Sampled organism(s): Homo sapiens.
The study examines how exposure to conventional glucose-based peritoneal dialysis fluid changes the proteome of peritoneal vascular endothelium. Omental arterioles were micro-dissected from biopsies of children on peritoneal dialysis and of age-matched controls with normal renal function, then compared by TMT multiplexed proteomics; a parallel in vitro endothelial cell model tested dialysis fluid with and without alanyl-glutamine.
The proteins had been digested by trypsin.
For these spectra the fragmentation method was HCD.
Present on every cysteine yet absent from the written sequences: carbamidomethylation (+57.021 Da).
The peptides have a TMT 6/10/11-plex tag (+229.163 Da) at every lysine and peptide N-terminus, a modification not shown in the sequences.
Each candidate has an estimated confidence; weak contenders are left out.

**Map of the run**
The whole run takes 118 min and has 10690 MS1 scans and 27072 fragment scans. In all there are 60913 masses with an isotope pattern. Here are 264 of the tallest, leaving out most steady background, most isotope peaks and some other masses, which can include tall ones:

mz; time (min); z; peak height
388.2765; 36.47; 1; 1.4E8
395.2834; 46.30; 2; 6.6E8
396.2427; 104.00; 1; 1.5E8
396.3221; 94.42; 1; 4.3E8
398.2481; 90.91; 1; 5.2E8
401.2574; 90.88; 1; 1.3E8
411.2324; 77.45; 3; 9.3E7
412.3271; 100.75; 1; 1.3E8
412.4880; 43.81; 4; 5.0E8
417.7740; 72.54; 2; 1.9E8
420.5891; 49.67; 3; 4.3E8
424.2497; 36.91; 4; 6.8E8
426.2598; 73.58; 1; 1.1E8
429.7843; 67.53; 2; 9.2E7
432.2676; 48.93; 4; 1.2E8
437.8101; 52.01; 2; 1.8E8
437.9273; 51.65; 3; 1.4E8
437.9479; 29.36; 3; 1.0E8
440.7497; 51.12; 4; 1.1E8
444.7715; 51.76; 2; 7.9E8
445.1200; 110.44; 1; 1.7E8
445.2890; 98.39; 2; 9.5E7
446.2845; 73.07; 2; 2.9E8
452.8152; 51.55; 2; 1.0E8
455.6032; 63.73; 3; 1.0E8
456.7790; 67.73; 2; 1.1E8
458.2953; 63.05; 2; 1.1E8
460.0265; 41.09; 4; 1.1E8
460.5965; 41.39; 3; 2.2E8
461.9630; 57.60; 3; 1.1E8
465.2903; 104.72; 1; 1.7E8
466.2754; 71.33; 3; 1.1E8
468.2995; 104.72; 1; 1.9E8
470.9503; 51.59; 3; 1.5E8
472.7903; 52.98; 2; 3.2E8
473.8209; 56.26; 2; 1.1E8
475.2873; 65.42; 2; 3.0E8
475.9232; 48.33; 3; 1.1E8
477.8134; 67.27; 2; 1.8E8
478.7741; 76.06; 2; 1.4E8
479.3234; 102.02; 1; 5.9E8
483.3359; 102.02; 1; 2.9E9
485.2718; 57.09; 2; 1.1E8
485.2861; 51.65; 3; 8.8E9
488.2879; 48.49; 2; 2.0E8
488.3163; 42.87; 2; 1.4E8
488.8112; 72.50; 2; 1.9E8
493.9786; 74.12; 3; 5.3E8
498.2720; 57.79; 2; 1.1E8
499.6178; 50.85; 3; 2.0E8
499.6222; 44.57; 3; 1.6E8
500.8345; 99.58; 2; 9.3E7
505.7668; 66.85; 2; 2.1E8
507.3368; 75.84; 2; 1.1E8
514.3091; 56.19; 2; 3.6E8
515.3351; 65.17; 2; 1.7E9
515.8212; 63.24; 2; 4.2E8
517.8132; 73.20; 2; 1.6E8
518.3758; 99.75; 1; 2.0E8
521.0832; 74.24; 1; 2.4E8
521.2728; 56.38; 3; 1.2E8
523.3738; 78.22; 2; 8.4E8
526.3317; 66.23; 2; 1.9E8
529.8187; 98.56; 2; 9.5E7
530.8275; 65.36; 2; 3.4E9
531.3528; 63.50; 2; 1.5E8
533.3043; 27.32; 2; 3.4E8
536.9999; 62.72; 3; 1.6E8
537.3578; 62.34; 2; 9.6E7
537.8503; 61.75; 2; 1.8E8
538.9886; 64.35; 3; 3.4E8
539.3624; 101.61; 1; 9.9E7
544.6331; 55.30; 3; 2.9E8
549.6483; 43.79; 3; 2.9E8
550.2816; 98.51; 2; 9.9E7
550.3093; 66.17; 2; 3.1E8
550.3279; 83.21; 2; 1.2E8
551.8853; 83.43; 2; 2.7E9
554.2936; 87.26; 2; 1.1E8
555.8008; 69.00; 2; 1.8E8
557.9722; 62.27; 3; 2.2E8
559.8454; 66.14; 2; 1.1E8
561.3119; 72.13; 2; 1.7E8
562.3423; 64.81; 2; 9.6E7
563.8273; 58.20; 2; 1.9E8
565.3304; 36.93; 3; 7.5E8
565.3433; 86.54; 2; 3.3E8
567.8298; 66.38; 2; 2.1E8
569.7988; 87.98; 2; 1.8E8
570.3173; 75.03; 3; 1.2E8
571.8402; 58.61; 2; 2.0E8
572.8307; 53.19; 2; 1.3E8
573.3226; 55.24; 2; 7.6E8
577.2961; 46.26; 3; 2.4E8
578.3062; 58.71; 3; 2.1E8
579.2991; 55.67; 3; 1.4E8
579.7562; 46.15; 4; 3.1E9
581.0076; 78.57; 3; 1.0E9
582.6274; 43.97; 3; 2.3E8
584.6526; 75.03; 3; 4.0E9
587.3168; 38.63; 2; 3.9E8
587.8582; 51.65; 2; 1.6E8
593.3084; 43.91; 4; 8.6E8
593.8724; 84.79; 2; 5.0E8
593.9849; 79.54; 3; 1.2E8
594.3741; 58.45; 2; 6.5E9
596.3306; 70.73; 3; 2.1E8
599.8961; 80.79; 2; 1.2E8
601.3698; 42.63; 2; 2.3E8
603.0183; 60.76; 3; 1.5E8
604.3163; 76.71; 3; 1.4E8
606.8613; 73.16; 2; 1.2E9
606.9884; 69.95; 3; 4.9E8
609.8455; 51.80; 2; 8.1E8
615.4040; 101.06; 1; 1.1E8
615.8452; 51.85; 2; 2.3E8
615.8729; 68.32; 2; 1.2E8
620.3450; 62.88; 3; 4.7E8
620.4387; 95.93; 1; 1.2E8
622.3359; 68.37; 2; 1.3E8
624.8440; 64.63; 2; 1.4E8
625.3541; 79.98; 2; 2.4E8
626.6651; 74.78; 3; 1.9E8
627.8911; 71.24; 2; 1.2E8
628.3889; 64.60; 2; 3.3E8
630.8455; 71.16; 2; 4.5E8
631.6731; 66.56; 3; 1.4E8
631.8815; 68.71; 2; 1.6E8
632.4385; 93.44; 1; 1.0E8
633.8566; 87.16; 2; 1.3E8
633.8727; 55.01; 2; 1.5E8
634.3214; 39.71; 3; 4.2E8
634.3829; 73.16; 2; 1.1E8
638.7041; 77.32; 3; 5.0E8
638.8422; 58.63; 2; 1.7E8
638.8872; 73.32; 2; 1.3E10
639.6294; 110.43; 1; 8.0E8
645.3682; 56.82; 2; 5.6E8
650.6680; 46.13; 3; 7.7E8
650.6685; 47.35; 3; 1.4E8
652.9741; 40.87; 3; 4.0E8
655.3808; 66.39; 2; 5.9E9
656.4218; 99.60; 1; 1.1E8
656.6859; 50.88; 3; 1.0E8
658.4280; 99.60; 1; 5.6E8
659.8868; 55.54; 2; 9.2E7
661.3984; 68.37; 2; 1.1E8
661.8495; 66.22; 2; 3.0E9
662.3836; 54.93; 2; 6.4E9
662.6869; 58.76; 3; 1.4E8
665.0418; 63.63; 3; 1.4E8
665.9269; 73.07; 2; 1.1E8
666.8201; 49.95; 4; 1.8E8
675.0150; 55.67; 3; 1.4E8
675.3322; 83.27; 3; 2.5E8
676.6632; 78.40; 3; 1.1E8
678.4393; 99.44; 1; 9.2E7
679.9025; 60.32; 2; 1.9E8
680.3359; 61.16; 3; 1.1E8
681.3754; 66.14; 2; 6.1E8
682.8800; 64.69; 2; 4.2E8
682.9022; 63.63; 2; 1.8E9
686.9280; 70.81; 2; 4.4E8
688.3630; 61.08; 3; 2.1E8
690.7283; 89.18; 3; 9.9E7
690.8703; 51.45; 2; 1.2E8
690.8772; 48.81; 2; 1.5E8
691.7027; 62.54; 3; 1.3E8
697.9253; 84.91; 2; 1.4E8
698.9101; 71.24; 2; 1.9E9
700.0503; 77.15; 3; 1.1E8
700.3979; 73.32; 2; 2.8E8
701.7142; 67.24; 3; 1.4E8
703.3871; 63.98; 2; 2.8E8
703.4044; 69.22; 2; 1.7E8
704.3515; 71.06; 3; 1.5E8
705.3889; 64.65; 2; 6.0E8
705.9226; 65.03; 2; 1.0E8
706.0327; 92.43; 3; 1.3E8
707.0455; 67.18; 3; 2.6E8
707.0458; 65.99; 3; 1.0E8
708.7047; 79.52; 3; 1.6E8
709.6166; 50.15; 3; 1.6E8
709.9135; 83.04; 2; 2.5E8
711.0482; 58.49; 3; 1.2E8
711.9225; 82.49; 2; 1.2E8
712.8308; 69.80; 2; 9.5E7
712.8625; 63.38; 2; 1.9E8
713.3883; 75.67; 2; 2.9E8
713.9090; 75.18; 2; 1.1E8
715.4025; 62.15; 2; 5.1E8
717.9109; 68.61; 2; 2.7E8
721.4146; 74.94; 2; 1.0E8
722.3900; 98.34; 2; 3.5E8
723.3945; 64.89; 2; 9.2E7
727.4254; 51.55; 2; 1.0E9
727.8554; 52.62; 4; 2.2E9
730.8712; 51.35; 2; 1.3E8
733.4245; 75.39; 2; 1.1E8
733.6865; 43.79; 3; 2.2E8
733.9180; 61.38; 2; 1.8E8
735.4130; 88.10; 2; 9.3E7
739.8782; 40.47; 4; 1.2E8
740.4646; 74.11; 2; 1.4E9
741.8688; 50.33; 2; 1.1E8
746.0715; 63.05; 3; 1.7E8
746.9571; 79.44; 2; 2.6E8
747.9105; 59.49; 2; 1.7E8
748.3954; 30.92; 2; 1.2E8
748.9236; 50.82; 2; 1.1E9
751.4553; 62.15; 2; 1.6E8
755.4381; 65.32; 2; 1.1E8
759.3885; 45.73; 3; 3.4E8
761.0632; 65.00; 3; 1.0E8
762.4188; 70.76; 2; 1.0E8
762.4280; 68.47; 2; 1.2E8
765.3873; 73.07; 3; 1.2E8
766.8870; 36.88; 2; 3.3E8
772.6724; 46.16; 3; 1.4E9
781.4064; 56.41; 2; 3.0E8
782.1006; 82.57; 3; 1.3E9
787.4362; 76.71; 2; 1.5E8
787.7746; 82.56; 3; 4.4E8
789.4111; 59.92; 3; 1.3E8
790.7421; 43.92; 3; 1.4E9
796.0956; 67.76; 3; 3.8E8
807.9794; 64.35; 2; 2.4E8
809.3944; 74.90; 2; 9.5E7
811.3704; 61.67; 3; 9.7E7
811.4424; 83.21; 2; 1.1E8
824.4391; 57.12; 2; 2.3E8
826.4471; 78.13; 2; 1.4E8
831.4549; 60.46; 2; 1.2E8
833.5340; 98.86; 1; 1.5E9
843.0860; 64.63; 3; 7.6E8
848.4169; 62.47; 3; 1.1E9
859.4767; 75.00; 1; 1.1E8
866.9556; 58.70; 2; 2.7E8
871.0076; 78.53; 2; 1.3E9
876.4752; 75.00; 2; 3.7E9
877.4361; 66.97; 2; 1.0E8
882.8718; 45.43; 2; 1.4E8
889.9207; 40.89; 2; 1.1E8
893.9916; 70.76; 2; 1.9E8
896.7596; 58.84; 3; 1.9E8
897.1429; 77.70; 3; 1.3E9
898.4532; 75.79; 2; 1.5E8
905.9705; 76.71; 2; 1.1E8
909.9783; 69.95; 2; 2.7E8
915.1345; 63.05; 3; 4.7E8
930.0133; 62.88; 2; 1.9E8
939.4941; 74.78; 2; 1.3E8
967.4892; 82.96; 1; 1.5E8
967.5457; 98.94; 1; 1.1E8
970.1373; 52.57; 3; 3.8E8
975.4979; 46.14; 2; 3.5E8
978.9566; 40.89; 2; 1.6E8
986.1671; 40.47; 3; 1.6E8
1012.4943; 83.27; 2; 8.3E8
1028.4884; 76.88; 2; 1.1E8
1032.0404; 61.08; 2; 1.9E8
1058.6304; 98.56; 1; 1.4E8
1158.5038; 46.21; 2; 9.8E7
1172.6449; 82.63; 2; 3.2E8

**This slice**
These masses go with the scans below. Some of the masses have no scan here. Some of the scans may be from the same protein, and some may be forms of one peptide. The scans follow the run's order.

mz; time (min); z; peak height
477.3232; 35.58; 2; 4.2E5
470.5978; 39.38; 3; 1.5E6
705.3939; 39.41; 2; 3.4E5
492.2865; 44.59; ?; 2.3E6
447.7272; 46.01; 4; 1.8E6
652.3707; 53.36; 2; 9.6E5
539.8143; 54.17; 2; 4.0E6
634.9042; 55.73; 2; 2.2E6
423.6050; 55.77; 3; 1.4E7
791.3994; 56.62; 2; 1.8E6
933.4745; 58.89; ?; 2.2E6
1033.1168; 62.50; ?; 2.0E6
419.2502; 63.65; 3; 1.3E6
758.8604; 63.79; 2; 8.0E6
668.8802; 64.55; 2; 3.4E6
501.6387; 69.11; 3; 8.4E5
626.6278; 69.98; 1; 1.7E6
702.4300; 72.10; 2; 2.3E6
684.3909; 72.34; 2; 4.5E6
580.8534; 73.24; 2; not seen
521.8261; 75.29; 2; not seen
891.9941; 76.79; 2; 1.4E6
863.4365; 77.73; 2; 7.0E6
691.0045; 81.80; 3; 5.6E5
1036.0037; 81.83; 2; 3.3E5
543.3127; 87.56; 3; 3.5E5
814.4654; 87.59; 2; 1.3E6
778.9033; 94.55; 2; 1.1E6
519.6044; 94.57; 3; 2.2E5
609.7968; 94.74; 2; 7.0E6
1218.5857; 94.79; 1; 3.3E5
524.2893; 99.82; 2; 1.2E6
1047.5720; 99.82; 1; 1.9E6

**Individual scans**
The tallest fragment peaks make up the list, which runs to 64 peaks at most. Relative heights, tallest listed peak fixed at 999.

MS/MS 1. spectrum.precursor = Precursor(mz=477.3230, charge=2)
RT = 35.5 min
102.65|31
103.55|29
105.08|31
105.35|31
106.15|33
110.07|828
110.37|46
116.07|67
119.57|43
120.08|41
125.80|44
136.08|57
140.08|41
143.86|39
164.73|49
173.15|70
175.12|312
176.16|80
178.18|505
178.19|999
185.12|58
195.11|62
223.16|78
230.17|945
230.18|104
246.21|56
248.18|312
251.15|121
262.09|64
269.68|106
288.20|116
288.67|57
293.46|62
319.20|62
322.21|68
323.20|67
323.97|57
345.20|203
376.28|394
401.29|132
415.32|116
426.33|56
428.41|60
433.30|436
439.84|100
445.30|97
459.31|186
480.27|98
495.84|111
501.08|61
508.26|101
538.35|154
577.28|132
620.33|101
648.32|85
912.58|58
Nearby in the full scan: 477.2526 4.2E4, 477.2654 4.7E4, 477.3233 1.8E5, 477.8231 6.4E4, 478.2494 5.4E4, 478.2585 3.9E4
Best match: no peptide assigned

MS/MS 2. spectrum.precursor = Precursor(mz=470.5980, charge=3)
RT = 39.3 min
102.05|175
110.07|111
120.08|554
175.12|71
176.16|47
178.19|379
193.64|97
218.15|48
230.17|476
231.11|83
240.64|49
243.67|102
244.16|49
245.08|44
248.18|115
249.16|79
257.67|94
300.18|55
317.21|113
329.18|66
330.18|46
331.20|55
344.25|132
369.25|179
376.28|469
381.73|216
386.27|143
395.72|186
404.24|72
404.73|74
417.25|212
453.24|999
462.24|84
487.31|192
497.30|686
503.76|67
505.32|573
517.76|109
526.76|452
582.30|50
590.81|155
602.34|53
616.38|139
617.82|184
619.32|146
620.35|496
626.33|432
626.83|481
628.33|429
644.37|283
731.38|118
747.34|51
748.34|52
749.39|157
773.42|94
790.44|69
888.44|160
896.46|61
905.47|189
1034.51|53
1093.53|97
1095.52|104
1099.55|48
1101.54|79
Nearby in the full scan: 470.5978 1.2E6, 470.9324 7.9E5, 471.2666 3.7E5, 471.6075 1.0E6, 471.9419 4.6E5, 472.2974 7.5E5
Best match: RQFEDEK
Estimated probability: 99%
Close rivals: none in contention
Assignments:
ion	m/z
imm. E	102.05
imm. F	120.08
b1²⁺	193.64
intact tag	230.17
y2-H2O²⁺	244.16
int. ED	245.08
b2-NH3²⁺	249.16
b2²⁺	257.67
b3²⁺	331.20
y1	376.28
b1	386.27
b4²⁺	395.72
b5²⁺	453.24
y2-H2O	487.31
b2-NH3	497.30
y6-H2O²⁺	503.76
y2	505.32
b6²⁺	517.76
y3-H2O	602.34
y3	620.35
b3-NH3	644.37
y4-H2O	731.38
y4	749.39
b4-NH3	773.42
b4	790.44
b5-NH3	888.44
y5	896.46
b5	905.47
b6	1034.51

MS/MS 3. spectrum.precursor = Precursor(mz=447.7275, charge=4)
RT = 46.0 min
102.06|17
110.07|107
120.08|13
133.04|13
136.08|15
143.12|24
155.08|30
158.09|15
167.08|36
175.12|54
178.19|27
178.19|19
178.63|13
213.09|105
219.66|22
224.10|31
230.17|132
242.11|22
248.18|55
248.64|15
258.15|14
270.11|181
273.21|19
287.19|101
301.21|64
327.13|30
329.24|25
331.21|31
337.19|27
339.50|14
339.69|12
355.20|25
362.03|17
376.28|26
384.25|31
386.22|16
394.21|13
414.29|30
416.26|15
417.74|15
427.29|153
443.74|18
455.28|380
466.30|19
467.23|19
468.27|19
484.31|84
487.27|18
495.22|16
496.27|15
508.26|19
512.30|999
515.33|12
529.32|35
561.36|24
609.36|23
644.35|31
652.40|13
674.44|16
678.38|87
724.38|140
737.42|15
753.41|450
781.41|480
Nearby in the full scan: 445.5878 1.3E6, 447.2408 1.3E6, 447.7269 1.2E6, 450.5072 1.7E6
Best match: AIDDEEDRFHGVR
Estimated probability: 90%
Close rivals: none in contention
Assignments:
ion	m/z
imm. E	102.06
imm. H	110.07
imm. F	120.08
y1-NH3	158.09
y1	175.12
intact tag	230.17
a1	273.21
b1	301.21
y3	331.21
y6²⁺	386.22
b2	414.29
y7²⁺	443.74
y4	468.27
y8²⁺	508.26
b3	529.32
b4	644.35

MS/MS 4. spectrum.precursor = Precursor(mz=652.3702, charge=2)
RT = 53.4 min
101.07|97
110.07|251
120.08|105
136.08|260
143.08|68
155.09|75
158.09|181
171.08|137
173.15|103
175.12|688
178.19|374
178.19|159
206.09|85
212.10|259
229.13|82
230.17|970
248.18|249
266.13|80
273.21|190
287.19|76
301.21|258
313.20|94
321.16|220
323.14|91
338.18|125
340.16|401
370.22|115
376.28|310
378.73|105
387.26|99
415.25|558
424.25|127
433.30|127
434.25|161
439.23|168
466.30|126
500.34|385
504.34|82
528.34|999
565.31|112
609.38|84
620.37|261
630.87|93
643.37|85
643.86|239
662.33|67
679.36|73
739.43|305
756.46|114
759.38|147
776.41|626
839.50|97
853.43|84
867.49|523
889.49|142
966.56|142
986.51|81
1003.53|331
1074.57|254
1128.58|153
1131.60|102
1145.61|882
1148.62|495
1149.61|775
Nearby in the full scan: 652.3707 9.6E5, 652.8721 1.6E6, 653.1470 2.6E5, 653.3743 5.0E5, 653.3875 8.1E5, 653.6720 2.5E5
Best match: ANLPNQVYR
Estimated probability: 99%
Close rivals: none in contention
Assignments:
ion	m/z
imm. Q	101.07
imm. Y	136.08
y1-NH3	158.09
y1	175.12
int. PN	212.10
intact tag	230.17
a1	273.21
b1	301.21
y2-NH3	321.16
y2	338.18
int. PNQ	340.16
a2	387.26
b2	415.25
int. NLPN	439.23
a3	500.34
b3	528.34
y4	565.31
p-H2O²⁺	643.37
p-NH3²⁺	643.86
y5-NH3	662.33
y5	679.36
b5	739.43
y6-NH3	759.38
y6	776.41
a6	839.50
b6	867.49
y7	889.49
b7	966.56
y8-NH3	986.51
y8	1003.53

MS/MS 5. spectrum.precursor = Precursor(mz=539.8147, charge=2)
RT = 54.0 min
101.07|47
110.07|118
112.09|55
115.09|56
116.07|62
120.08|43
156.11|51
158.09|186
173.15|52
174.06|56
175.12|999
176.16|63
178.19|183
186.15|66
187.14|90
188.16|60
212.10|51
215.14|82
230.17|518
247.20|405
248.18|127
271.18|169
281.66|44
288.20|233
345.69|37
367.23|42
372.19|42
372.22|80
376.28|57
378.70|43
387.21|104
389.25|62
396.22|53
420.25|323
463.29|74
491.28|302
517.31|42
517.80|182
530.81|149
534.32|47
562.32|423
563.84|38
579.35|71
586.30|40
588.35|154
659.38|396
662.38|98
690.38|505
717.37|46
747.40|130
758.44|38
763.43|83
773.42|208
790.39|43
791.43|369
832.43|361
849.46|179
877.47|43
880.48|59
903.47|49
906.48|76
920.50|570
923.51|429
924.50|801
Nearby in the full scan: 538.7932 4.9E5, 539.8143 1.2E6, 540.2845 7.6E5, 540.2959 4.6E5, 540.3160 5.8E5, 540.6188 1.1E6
Best match: W[Trp->Kynurenin]AAQTIR
Estimated probability: 90%
Close rivals: none in contention
Assignments:
ion	m/z
imm. Q	101.07
imm. R-NH3	112.09
y1-NH3	158.09
y1	175.12
int. TI-CO	187.14
int. TI	215.14
intact tag	230.17
y2-NH3	271.18
y2	288.20
int. AAQT	372.19
y3-NH3	372.22
y3	389.25
b1	420.25
a2	463.29
b2	491.28
y4	517.31
p-H2O²⁺	530.81
a3	534.32
b3	562.32
y5	588.35
y6	659.38
a4	662.38
b4	690.38
a5	763.43
b5-H2O	773.42
b5	791.43

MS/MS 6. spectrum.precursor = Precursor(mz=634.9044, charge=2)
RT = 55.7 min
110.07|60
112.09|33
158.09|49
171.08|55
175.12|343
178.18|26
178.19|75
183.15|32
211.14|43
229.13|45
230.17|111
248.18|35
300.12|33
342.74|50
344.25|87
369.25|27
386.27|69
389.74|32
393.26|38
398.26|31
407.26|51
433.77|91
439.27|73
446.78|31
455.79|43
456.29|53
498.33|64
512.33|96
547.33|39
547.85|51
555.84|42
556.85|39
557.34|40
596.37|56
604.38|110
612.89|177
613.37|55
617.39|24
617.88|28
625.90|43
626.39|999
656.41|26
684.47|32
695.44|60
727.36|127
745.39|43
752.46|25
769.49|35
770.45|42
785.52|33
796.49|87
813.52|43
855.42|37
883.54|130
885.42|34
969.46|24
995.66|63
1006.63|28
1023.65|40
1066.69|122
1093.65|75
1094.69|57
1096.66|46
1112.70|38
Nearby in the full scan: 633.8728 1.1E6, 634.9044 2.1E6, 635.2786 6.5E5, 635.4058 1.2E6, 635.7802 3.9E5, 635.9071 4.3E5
Best match: RLNVTPLAR
Estimated probability: 99%
Close rivals: none in contention
Assignments:
ion	m/z
imm. R-NH3	112.09
y1-NH3	158.09
y1	175.12
int. PL-CO	183.15
int. PL	211.14
y2-NH3	229.13
intact tag	230.17
b1	386.27
b5-H2O²⁺	398.26
b5²⁺	407.26
y4-NH3	439.27
b6-H2O²⁺	446.78
b6²⁺	455.79
y4	456.29
b7²⁺	512.33
b8²⁺	547.85
y5	557.34
b3-NH3	596.37
p-H2O²⁺	625.90
p-NH3²⁺	626.39
y6	656.41
b4-NH3	695.44
y7	770.45
a5	785.52
b5-NH3	796.49
b5	813.52
y8	883.54
a7	995.66
b7-NH3	1006.63
b7	1023.65
a8	1066.69
b8	1094.69

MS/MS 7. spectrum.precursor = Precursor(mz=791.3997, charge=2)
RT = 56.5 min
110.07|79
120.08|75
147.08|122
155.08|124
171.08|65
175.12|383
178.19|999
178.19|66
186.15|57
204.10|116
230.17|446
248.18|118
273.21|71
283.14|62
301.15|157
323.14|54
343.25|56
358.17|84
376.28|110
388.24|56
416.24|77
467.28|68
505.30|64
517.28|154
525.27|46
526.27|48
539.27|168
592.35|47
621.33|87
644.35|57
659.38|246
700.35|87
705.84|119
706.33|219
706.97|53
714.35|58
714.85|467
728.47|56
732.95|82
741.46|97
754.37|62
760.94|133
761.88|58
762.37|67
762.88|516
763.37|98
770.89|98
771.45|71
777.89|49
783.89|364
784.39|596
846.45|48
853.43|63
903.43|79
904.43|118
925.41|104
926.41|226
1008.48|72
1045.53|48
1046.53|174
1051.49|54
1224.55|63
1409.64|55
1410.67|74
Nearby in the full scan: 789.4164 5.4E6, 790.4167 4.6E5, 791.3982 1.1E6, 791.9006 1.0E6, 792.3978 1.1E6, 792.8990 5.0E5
Best match: unassigned

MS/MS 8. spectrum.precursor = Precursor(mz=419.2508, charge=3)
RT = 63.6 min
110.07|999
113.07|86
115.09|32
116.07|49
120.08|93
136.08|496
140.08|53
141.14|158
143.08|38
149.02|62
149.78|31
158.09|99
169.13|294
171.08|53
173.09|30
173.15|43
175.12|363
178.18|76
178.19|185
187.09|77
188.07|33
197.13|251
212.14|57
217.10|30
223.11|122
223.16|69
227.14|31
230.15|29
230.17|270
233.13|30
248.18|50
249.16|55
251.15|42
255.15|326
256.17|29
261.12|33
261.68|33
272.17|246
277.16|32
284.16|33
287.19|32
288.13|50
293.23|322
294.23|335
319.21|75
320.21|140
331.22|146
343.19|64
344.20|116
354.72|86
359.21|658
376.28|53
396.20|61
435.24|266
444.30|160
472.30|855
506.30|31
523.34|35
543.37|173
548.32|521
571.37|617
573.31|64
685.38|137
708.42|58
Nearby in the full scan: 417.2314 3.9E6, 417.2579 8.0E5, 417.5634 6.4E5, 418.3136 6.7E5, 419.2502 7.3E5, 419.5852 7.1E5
Best match: ELVHLYPR
Estimated probability: 99%
Close rivals: none in contention
Assignments:
ion	m/z
imm. H	110.07
imm. Y	136.08
y1-NH3	158.09
y1	175.12
int. HL-CO	223.16
intact tag	230.17
int. YP-CO	233.13
int. LY-CO	249.16
int. HL	251.15
y2-NH3	255.15
int. YP	261.12
y2	272.17
int. LY	277.16
a1	331.22
y5²⁺	343.19
b4²⁺	354.72
b1	359.21
y3	435.24
a2	444.30
b2	472.30
a3	543.37
y4	548.32
b3	571.37
y5	685.38
b4	708.42

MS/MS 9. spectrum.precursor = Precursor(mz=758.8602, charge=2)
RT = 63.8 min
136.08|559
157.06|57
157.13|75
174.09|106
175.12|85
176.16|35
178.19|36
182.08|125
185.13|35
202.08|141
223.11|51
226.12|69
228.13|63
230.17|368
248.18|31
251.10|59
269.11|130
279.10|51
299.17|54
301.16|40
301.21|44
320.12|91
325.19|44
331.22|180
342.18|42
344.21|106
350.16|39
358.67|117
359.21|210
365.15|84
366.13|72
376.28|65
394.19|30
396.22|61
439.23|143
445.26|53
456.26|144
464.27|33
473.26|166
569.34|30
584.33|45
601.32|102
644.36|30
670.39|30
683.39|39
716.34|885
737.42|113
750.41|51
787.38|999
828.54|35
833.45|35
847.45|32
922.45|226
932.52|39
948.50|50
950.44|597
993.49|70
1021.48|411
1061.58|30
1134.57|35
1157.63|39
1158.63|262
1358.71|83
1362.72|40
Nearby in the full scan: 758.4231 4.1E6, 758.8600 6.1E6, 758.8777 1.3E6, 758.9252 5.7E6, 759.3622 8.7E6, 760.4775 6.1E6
Best match: NEQDAYAINSY
Estimated probability: 99%
Close rivals: none in contention
Assignments:
ion	m/z
imm. Y	136.08
int. AI-CO	157.13
int. NS-CO	174.09
y1	182.08
int. AI	185.13
int. NS	202.08
int. IN	228.13
intact tag	230.17
y2-H2O	251.10
y2	269.11
int. AIN	299.17
b1	344.21
y3-H2O	365.15
y3-NH3	366.13
a2	445.26
b2	473.26
b3	601.32
b4	716.34
b5	787.38
a6	922.45
b6	950.44
a7	993.49
b7	1021.48
b8	1134.57

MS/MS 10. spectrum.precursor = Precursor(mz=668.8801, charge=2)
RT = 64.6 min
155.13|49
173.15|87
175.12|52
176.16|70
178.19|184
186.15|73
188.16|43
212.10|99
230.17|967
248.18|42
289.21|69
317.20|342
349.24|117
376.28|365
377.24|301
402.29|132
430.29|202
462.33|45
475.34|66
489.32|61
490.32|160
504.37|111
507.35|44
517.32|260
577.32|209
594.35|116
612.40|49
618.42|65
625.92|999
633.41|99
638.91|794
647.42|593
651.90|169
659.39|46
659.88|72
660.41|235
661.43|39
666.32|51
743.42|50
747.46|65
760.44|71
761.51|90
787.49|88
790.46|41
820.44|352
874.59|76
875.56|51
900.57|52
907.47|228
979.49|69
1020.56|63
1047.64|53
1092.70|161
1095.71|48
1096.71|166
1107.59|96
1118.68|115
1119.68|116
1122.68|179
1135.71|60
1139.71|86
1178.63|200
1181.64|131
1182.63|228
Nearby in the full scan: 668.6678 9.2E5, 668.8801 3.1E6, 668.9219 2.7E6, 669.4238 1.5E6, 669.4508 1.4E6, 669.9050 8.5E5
Best match: SISPEW[Dioxidation]K
Estimated probability: 90%
Close rivals: none in contention
Assignments:
ion	m/z
intact tag	230.17
a1	289.21
b1	317.20
y1	376.28
a2	402.29
b2	430.29
a3	489.32
b3	517.32
y2-NH3	577.32
y2	594.35
p-H2O²⁺	659.88
b5	743.42
y4	820.44
y5	907.47
y6	1020.56

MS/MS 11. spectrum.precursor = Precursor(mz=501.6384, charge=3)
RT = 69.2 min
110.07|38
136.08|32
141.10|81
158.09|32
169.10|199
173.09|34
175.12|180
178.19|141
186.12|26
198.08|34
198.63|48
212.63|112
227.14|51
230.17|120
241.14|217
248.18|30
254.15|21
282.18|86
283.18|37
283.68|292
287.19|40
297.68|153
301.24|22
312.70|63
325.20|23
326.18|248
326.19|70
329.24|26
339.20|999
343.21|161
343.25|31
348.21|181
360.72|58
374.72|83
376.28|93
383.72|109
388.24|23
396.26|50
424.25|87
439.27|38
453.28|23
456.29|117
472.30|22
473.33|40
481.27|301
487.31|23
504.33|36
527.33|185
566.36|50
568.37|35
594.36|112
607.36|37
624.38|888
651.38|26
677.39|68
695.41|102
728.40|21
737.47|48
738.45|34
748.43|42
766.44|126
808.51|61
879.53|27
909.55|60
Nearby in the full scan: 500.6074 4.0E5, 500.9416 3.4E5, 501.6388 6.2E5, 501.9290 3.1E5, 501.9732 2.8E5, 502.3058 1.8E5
Best match: GHGLTALPALPAR
Estimated probability: 99%
Close rivals: none in contention
Assignments:
ion	m/z
imm. H	110.07
int. PA-CO	141.10
y1-NH3	158.09
int. PA	169.10
int. TA	173.09
y1	175.12
b2²⁺	212.63
intact tag	230.17
b3²⁺	241.14
int. ALP	282.18
b1	287.19
b4²⁺	297.68
y6²⁺	312.70
y3-H2O	325.20
y3-NH3	326.18
b5-H2O²⁺	339.20
y3	343.21
b5²⁺	348.21
y7-NH3²⁺	360.72
b6-H2O²⁺	374.72
b6²⁺	383.72
a2	396.26
b2	424.25
y4-NH3	439.27
a3	453.28
y4	456.29
b3	481.27
y5	527.33
a4	566.36
b4	594.36
y6-NH3	607.36
y6	624.38
b5-H2O	677.39
b5	695.41
y7	737.47
a6	738.45
b6-H2O	748.43
b6	766.44
y8	808.51
b7	879.53
y9	909.55

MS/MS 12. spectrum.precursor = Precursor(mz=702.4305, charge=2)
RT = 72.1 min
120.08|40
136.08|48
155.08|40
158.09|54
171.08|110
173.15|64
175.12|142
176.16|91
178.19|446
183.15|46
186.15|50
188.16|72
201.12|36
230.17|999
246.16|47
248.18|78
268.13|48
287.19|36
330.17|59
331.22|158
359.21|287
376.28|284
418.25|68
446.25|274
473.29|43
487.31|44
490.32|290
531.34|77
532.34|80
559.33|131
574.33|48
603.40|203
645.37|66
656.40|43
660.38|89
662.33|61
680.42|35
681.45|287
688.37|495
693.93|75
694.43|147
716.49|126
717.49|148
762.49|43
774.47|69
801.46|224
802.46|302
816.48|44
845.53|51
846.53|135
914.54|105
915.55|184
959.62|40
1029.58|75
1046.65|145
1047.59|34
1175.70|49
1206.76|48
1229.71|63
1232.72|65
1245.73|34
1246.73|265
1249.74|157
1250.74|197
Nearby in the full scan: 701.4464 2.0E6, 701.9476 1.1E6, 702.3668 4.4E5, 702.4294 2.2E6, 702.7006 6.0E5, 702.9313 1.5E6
Best match: ESIEIINK
Estimated probability: 99%
Close rivals: none in contention
Assignments:
ion	m/z
intact tag	230.17
int. SIE	330.17
a1	331.22
b1	359.21
y1	376.28
a2	418.25
b2	446.25
y2-NH3	473.29
y2	490.32
a3	531.34
b3	559.33
y3	603.40
a4	660.38
b4	688.37
y4	716.49
b5	801.46
y5	845.53
b6	914.54

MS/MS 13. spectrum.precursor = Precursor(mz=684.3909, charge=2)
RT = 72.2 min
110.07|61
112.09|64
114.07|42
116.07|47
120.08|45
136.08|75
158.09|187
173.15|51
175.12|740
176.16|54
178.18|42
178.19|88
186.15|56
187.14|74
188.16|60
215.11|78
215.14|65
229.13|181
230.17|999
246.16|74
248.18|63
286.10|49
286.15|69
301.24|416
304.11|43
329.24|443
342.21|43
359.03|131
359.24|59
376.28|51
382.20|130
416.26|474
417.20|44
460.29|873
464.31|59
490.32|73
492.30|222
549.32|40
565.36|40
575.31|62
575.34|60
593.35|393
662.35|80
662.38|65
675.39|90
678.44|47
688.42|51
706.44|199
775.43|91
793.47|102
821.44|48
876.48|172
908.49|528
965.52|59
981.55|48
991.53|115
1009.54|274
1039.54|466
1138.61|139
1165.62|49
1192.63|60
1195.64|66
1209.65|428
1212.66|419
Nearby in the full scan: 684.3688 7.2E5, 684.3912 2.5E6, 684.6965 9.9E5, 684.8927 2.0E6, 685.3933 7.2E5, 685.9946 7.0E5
Best match: VYTISDTIAR
Estimated probability: 99%
Close rivals: none in contention
Assignments:
ion	m/z
imm. R-NH3	112.09
imm. Y	136.08
y1-NH3	158.09
y1	175.12
int. TI-CO	187.14
int. TI	215.14
y2-NH3	229.13
intact tag	230.17
y2	246.16
int. SDT-H2O	286.10
a1	301.24
int. SDT	304.11
b1	329.24
y3-NH3	342.21
y3	359.24
int. TISD	417.20
y4	460.29
a2	464.31
b2	492.30
a3	565.36
y5	575.31
b3-H2O	575.34
b3	593.35
y6	662.35
p-H2O²⁺	675.39
a4	678.44
b4-H2O	688.42
b4	706.44
y7	775.43
b5	793.47
y8	876.48
b6	908.49
a7	981.55
b7-H2O	991.53
b7	1009.54
y9	1039.54

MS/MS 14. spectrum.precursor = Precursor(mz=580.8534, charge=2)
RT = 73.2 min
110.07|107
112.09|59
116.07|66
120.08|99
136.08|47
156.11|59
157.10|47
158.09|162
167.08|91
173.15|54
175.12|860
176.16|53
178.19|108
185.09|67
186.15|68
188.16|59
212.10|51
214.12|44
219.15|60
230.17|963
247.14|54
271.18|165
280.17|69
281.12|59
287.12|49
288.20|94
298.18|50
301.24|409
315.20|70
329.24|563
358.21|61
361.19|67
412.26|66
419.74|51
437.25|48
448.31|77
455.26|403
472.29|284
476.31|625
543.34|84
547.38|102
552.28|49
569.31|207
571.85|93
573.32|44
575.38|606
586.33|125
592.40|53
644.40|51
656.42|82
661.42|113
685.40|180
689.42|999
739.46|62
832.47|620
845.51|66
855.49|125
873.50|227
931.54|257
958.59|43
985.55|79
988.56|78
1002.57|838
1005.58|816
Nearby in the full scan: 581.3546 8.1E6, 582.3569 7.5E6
Best match: VFVNPSLR
Estimated probability: 99%
Close rivals: none in contention
Assignments:
ion	m/z
imm. R-NH3	112.09
imm. F	120.08
int. PS-CO	157.10
y1-NH3	158.09
int. PS-H2O	167.08
y1	175.12
int. PS	185.09
int. NP	212.10
int. VN	214.12
int. FV-CO	219.15
intact tag	230.17
int. FV	247.14
y2-NH3	271.18
int. PSL-H2O	280.17
y2	288.20
int. PSL	298.18
a1	301.24
b1	329.24
y3-NH3	358.21
int. FVN	361.19
a2	448.31
y4-NH3	455.26
y4	472.29
b2	476.31
a3	547.38
y5-NH3	569.31
p-H2O²⁺	571.85
b3	575.38
y5	586.33
a4	661.42
y6	685.40
b4	689.42
y7	832.47
a6	845.51
b6-H2O	855.49
b6	873.50

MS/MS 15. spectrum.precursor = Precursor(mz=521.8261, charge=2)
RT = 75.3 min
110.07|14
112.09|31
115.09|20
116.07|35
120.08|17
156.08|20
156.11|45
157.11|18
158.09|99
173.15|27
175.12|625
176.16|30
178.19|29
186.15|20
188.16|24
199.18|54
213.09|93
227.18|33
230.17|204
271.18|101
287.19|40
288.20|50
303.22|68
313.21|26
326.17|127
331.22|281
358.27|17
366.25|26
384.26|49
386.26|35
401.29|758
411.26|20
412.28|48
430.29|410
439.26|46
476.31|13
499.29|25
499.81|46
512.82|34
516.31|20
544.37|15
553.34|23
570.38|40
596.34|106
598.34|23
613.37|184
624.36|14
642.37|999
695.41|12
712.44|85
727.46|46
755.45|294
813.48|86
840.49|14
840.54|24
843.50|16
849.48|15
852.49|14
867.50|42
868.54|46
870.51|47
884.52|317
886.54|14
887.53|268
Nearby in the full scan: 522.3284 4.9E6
Best match: TVPDLLR
Estimated probability: 99%
Close rivals: none in contention
Assignments:
ion	m/z
imm. R-NH3	112.09
y1-H2O	157.11
y1-NH3	158.09
y1	175.12
int. LL-CO	199.18
int. PD	213.09
int. LL	227.18
intact tag	230.17
y2-NH3	271.18
y2	288.20
a1	303.22
int. PDL	326.17
b1	331.22
y3-NH3	384.26
y3	401.29
b2-H2O	412.28
b2	430.29
int. PDLL	439.26
y4-NH3	499.29
p-H2O²⁺	512.82
y4	516.31
y5-NH3	596.34
y5	613.37
b4-H2O	624.36
b4	642.37
y6-NH3	695.41
y6	712.44
a5	727.46
b5	755.45
a6	840.54
b6	868.54

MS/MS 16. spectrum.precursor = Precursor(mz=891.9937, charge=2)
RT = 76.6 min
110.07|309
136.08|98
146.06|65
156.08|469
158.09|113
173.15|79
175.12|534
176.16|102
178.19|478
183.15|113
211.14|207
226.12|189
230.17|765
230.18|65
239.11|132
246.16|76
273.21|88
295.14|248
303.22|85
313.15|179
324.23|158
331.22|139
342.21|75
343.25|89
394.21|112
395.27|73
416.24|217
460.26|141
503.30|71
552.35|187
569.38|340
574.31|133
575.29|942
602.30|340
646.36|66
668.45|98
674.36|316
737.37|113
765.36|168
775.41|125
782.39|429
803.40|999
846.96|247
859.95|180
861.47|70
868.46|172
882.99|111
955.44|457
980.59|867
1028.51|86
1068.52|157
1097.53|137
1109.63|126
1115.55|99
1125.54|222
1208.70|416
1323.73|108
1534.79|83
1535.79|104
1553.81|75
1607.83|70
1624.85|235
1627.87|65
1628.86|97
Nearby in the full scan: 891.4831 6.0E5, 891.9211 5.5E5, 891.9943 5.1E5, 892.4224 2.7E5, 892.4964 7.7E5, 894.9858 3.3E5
Best match: TEDVEPQSVPLLAR
Estimated probability: 99%
Close rivals: none in contention
Assignments:
ion	m/z
y1-NH3	158.09
y1	175.12
int. PL-CO	183.15
int. PL	211.14
int. PQ	226.12
intact tag	230.17
y2	246.16
int. PQS-H2O	295.14
a1	303.22
int. PQS	313.15
int. PLL	324.23
b1	331.22
y3-NH3	342.21
int. PLLA	395.27
b2	460.26
y5-NH3	552.35
y5	569.38
b3	575.29
a4	646.36
y6	668.45
b4	674.36
a5	775.41
b5	803.40
p-H2O²⁺	882.99
y9	980.59
b7	1028.51
b8-H2O	1097.53
y10	1109.63
b8	1115.55
y11	1208.70
y12	1323.73

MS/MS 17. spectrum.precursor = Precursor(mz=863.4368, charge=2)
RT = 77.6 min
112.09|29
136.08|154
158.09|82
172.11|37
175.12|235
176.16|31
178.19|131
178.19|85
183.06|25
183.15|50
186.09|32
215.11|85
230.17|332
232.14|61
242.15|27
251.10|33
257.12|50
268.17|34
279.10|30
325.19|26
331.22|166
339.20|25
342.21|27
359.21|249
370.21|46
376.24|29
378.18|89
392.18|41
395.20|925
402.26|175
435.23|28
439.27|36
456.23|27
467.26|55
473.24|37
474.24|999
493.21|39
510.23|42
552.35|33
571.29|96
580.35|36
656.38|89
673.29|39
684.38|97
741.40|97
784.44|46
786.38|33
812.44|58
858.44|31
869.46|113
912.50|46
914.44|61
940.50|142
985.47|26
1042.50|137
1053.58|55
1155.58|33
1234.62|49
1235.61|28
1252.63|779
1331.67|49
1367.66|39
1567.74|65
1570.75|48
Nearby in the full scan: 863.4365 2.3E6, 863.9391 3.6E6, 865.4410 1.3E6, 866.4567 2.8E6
Best match: EDPIGAGALYDYGR
Estimated probability: 99%
Close rivals: none in contention
Assignments:
ion	m/z
imm. R-NH3	112.09
imm. Y	136.08
y1-NH3	158.09
y1	175.12
int. GAG	186.09
y2-NH3	215.11
intact tag	230.17
y2	232.14
int. IGA	242.15
int. YD-CO	251.10
int. GAGA	257.12
int. PIG	268.17
int. YD	279.10
a1	331.22
int. PIGA	339.20
b1	359.21
y3-NH3	378.18
int. LYD	392.18
y3	395.20
b2-H2O	456.23
int. PIGAGA	467.26
b2	474.24
y4-NH3	493.21
y4	510.23
b3	571.29
a4	656.38
y5	673.29
b4	684.38
b5	741.40
a6	784.44
y6	786.38
b6	812.44
b7	869.46
a8	912.50
y8	914.44
b8	940.50
y9	985.47
y10	1042.50
b9	1053.58
y11	1155.58
y12-H2O	1234.62
y12-NH3	1235.61
y12	1252.63
b11	1331.67
y13	1367.66

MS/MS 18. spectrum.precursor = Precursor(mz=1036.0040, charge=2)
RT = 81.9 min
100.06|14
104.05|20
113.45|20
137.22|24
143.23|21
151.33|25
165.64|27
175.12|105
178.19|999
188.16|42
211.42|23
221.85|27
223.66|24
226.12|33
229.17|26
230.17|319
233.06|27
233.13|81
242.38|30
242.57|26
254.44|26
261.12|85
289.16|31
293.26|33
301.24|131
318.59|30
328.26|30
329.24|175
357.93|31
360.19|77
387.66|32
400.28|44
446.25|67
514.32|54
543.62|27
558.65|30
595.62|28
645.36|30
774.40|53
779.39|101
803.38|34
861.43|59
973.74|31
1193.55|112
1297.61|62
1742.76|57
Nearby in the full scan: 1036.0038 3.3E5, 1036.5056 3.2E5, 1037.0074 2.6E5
Best match: VAGGMESMSNVPYVMNR
Estimated probability: 99%
Close rivals: none in contention
Assignments:
ion	m/z
imm. M	104.05
y1	175.12
intact tag	230.17
y2	289.16
a1	301.24
b1	329.24
int. VPY	360.19
b2	400.28
b4	514.32
b5	645.36
b6	774.40
y6	779.39
b7	861.43
b10	1193.55
y11	1297.61
y16	1742.76

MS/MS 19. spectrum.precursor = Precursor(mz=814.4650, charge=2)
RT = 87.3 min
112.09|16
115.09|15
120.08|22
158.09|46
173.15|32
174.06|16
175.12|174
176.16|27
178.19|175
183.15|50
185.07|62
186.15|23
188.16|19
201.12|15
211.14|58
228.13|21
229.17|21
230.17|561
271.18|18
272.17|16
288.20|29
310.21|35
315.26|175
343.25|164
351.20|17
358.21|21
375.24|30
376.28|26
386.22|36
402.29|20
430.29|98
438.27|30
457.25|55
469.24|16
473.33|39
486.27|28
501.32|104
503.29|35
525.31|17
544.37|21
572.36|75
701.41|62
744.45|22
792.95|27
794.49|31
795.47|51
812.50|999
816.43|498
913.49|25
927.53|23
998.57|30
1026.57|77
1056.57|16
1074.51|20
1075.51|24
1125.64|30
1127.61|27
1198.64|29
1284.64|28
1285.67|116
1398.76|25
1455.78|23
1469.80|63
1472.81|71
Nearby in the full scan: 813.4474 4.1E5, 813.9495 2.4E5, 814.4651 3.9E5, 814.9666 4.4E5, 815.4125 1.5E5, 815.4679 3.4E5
Best match: LSAAEDPLVQSLR
Estimated probability: 99%
Close rivals: none in contention
Assignments:
ion	m/z
imm. R-NH3	112.09
y1-NH3	158.09
y1	175.12
int. PL-CO	183.15
int. SL	201.12
int. PL	211.14
int. VQ	228.13
intact tag	230.17
y2-NH3	271.18
y2	288.20
int. PLV	310.21
a1	315.26
b1	343.25
y3-NH3	358.21
y3	375.24
a2	402.29
b2	430.29
int. PLVQ	438.27
a3	473.33
y4-NH3	486.27
b3	501.32
y4	503.29
int. PLVQS	525.31
a4	544.37
b4	572.36
b5	701.41
y7-H2O	794.49
y7-NH3	795.47
y7	812.50
b6	816.43
b7	913.49
y8	927.53
a8	998.57
b8	1026.57
y9	1056.57
b9	1125.64
y10	1127.61
y11	1198.64
y12	1285.67

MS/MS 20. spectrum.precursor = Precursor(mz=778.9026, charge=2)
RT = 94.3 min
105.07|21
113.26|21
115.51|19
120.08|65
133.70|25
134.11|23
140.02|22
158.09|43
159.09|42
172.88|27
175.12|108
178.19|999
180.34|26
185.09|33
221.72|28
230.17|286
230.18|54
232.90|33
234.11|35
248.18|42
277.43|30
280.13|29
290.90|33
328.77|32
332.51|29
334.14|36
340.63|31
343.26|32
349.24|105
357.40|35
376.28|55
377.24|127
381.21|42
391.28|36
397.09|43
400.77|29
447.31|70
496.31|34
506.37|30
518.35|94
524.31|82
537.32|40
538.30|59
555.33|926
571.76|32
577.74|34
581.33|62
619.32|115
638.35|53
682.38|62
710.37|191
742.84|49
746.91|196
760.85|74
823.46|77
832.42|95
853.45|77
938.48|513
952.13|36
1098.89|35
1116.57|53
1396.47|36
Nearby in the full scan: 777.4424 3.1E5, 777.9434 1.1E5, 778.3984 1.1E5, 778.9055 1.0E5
Best match: FFGEIDPSLM[Oxidation]R
Estimated probability: 99%
Close rivals: none in contention
Assignments:
ion	m/z
imm. F	120.08
y1-NH3	158.09
y1	175.12
intact tag	230.17
int. FGE	334.14
a1	349.24
b1	377.24
a2	496.31
b2	524.31
y5-CH4SO	555.33
b3	581.33
y5	619.32
a4	682.38
b4	710.37
p-CH4SO²⁺	746.91
b5	823.46
b6	938.48
y10-CH4SO	1116.57

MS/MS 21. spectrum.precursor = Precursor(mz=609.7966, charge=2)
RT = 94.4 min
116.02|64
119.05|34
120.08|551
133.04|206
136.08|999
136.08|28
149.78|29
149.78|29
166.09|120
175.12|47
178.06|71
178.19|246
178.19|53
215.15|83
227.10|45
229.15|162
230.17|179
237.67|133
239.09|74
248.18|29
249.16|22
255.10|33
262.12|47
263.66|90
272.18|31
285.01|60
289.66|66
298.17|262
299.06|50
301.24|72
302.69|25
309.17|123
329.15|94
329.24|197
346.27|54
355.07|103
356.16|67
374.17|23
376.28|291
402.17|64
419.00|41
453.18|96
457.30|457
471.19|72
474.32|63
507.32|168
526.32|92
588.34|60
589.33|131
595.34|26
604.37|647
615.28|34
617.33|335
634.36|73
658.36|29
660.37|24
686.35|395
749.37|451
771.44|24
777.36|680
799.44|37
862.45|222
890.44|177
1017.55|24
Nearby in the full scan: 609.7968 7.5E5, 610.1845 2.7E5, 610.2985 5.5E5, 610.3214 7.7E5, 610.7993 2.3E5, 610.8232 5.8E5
Best match: VQCCLYF
Estimated probability: 98%
Close rivals: none in contention
Assignments:
ion	m/z
imm. F	120.08
imm. C(cam)	133.04
imm. Y	136.08
y1	166.09
intact tag	230.17
a1	301.24
y2	329.15
b1	329.24
b2	457.30
a3	589.33
b3	617.33
a4	749.37
b4	777.36
a5	862.45
b5	890.44

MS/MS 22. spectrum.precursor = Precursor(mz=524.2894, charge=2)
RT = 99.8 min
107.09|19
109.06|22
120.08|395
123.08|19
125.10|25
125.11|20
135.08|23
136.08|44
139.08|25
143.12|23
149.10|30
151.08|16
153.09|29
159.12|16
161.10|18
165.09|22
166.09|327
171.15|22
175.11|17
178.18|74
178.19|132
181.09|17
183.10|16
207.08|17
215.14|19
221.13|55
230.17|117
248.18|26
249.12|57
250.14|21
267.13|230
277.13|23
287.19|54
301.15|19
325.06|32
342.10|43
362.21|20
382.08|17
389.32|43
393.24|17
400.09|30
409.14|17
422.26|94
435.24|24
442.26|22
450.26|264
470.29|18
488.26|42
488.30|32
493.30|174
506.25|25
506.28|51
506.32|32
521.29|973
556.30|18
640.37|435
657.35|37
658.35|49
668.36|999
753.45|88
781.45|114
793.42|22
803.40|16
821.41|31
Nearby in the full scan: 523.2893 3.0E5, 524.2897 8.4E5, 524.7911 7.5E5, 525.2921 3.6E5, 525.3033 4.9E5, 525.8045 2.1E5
Best match: GYAFITF
Estimated probability: 98%
Close rivals: none in contention
Assignments:
ion	m/z
imm. F	120.08
imm. Y	136.08
y1	166.09
int. IT	215.14
intact tag	230.17
y2-H2O	249.12
y2	267.13
b1	287.19
y3-H2O	362.21
a2	422.26
b2	450.26
a3	493.30
b3	521.29
a4	640.37
b4	668.36
a5	753.45
b5	781.45

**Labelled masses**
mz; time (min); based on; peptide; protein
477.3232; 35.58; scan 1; unassigned; -
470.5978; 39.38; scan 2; RQFEDEK; SEPTIN7
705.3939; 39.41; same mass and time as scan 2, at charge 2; RQFEDEK; SEPTIN7
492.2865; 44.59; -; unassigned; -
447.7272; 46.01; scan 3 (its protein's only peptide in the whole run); AIDDEEDRFHGVR; CARD8 (rests on one peptide)
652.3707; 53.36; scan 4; ANLPNQVYR; SEPTIN7
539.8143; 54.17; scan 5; W[Trp->Kynurenin]AAQTIR; MYO1C
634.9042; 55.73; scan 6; RLNVTPLAR; ACAT1
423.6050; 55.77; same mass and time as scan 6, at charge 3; RLNVTPLAR; ACAT1
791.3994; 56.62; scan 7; unassigned; -
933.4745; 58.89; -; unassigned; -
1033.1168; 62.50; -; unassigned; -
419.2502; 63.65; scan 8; ELVHLYPR; SARS2
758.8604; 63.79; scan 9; NEQDAYAINSY; ACAT1
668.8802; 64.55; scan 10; SISPEW[Dioxidation]K; MYO1C
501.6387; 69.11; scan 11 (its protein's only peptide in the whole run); GHGLTALPALPAR; GP9 (rests on one peptide)
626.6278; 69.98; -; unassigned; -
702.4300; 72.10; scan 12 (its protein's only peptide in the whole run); ESIEIINK; OAT (rests on one peptide)
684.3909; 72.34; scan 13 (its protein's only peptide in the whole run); VYTISDTIAR; LARS2 (rests on one peptide)
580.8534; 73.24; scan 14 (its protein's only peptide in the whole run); VFVNPSLR; PDF (rests on one peptide)
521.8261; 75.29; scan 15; TVPDLLR; SARS2
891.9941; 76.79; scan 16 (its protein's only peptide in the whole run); TEDVEPQSVPLLAR; PTPRA (rests on one peptide)
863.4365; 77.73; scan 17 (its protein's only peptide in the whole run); EDPIGAGALYDYGR; MT-ND6 (rests on one peptide)
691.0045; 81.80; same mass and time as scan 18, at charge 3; VAGGMESMSNVPYVMNR; ACAT1
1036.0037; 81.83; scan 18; VAGGMESMSNVPYVMNR; ACAT1
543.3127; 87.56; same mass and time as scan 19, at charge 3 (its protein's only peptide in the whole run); LSAAEDPLVQSLR; LSS (rests on one peptide)
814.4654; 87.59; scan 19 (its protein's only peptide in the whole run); LSAAEDPLVQSLR; LSS (rests on one peptide)
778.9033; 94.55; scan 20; FFGEIDPSLM[Oxidation]R; CACNA2D1
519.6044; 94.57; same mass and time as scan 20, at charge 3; FFGEIDPSLM[Oxidation]R; CACNA2D1
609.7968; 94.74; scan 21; VQCCLYF; SEPTIN7
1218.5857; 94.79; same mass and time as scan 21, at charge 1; VQCCLYF; SEPTIN7
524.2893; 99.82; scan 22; GYAFITF; HNRNPR
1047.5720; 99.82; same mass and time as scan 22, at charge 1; GYAFITF; HNRNPR

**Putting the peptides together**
- Scans 2, 4 and 21: 3 peptides of Septin-7 (SEPTIN7, Q16181). These scans cover residues 34-42, 158-164 and 402-408 of its 437 residues.
- Scans 5 and 10: 2 peptides of Unconventional myosin-Ic (MYO1C, O00159). These scans cover residues 782-788 and 862-868 of its 1063 residues.
- Scans 6, 9 and 18: 3 peptides of Acetyl-CoA acetyltransferase, mitochondrial (ACAT1, P24752). These scans cover residues 149-165, 209-219 and 303-311 of its 427 residues.
- Scans 8 and 15: 2 peptides of Serine--tRNA ligase, mitochondrial (SARS2, Q9NP81). These scans cover residues 148-155 and 259-265 of its 518 residues.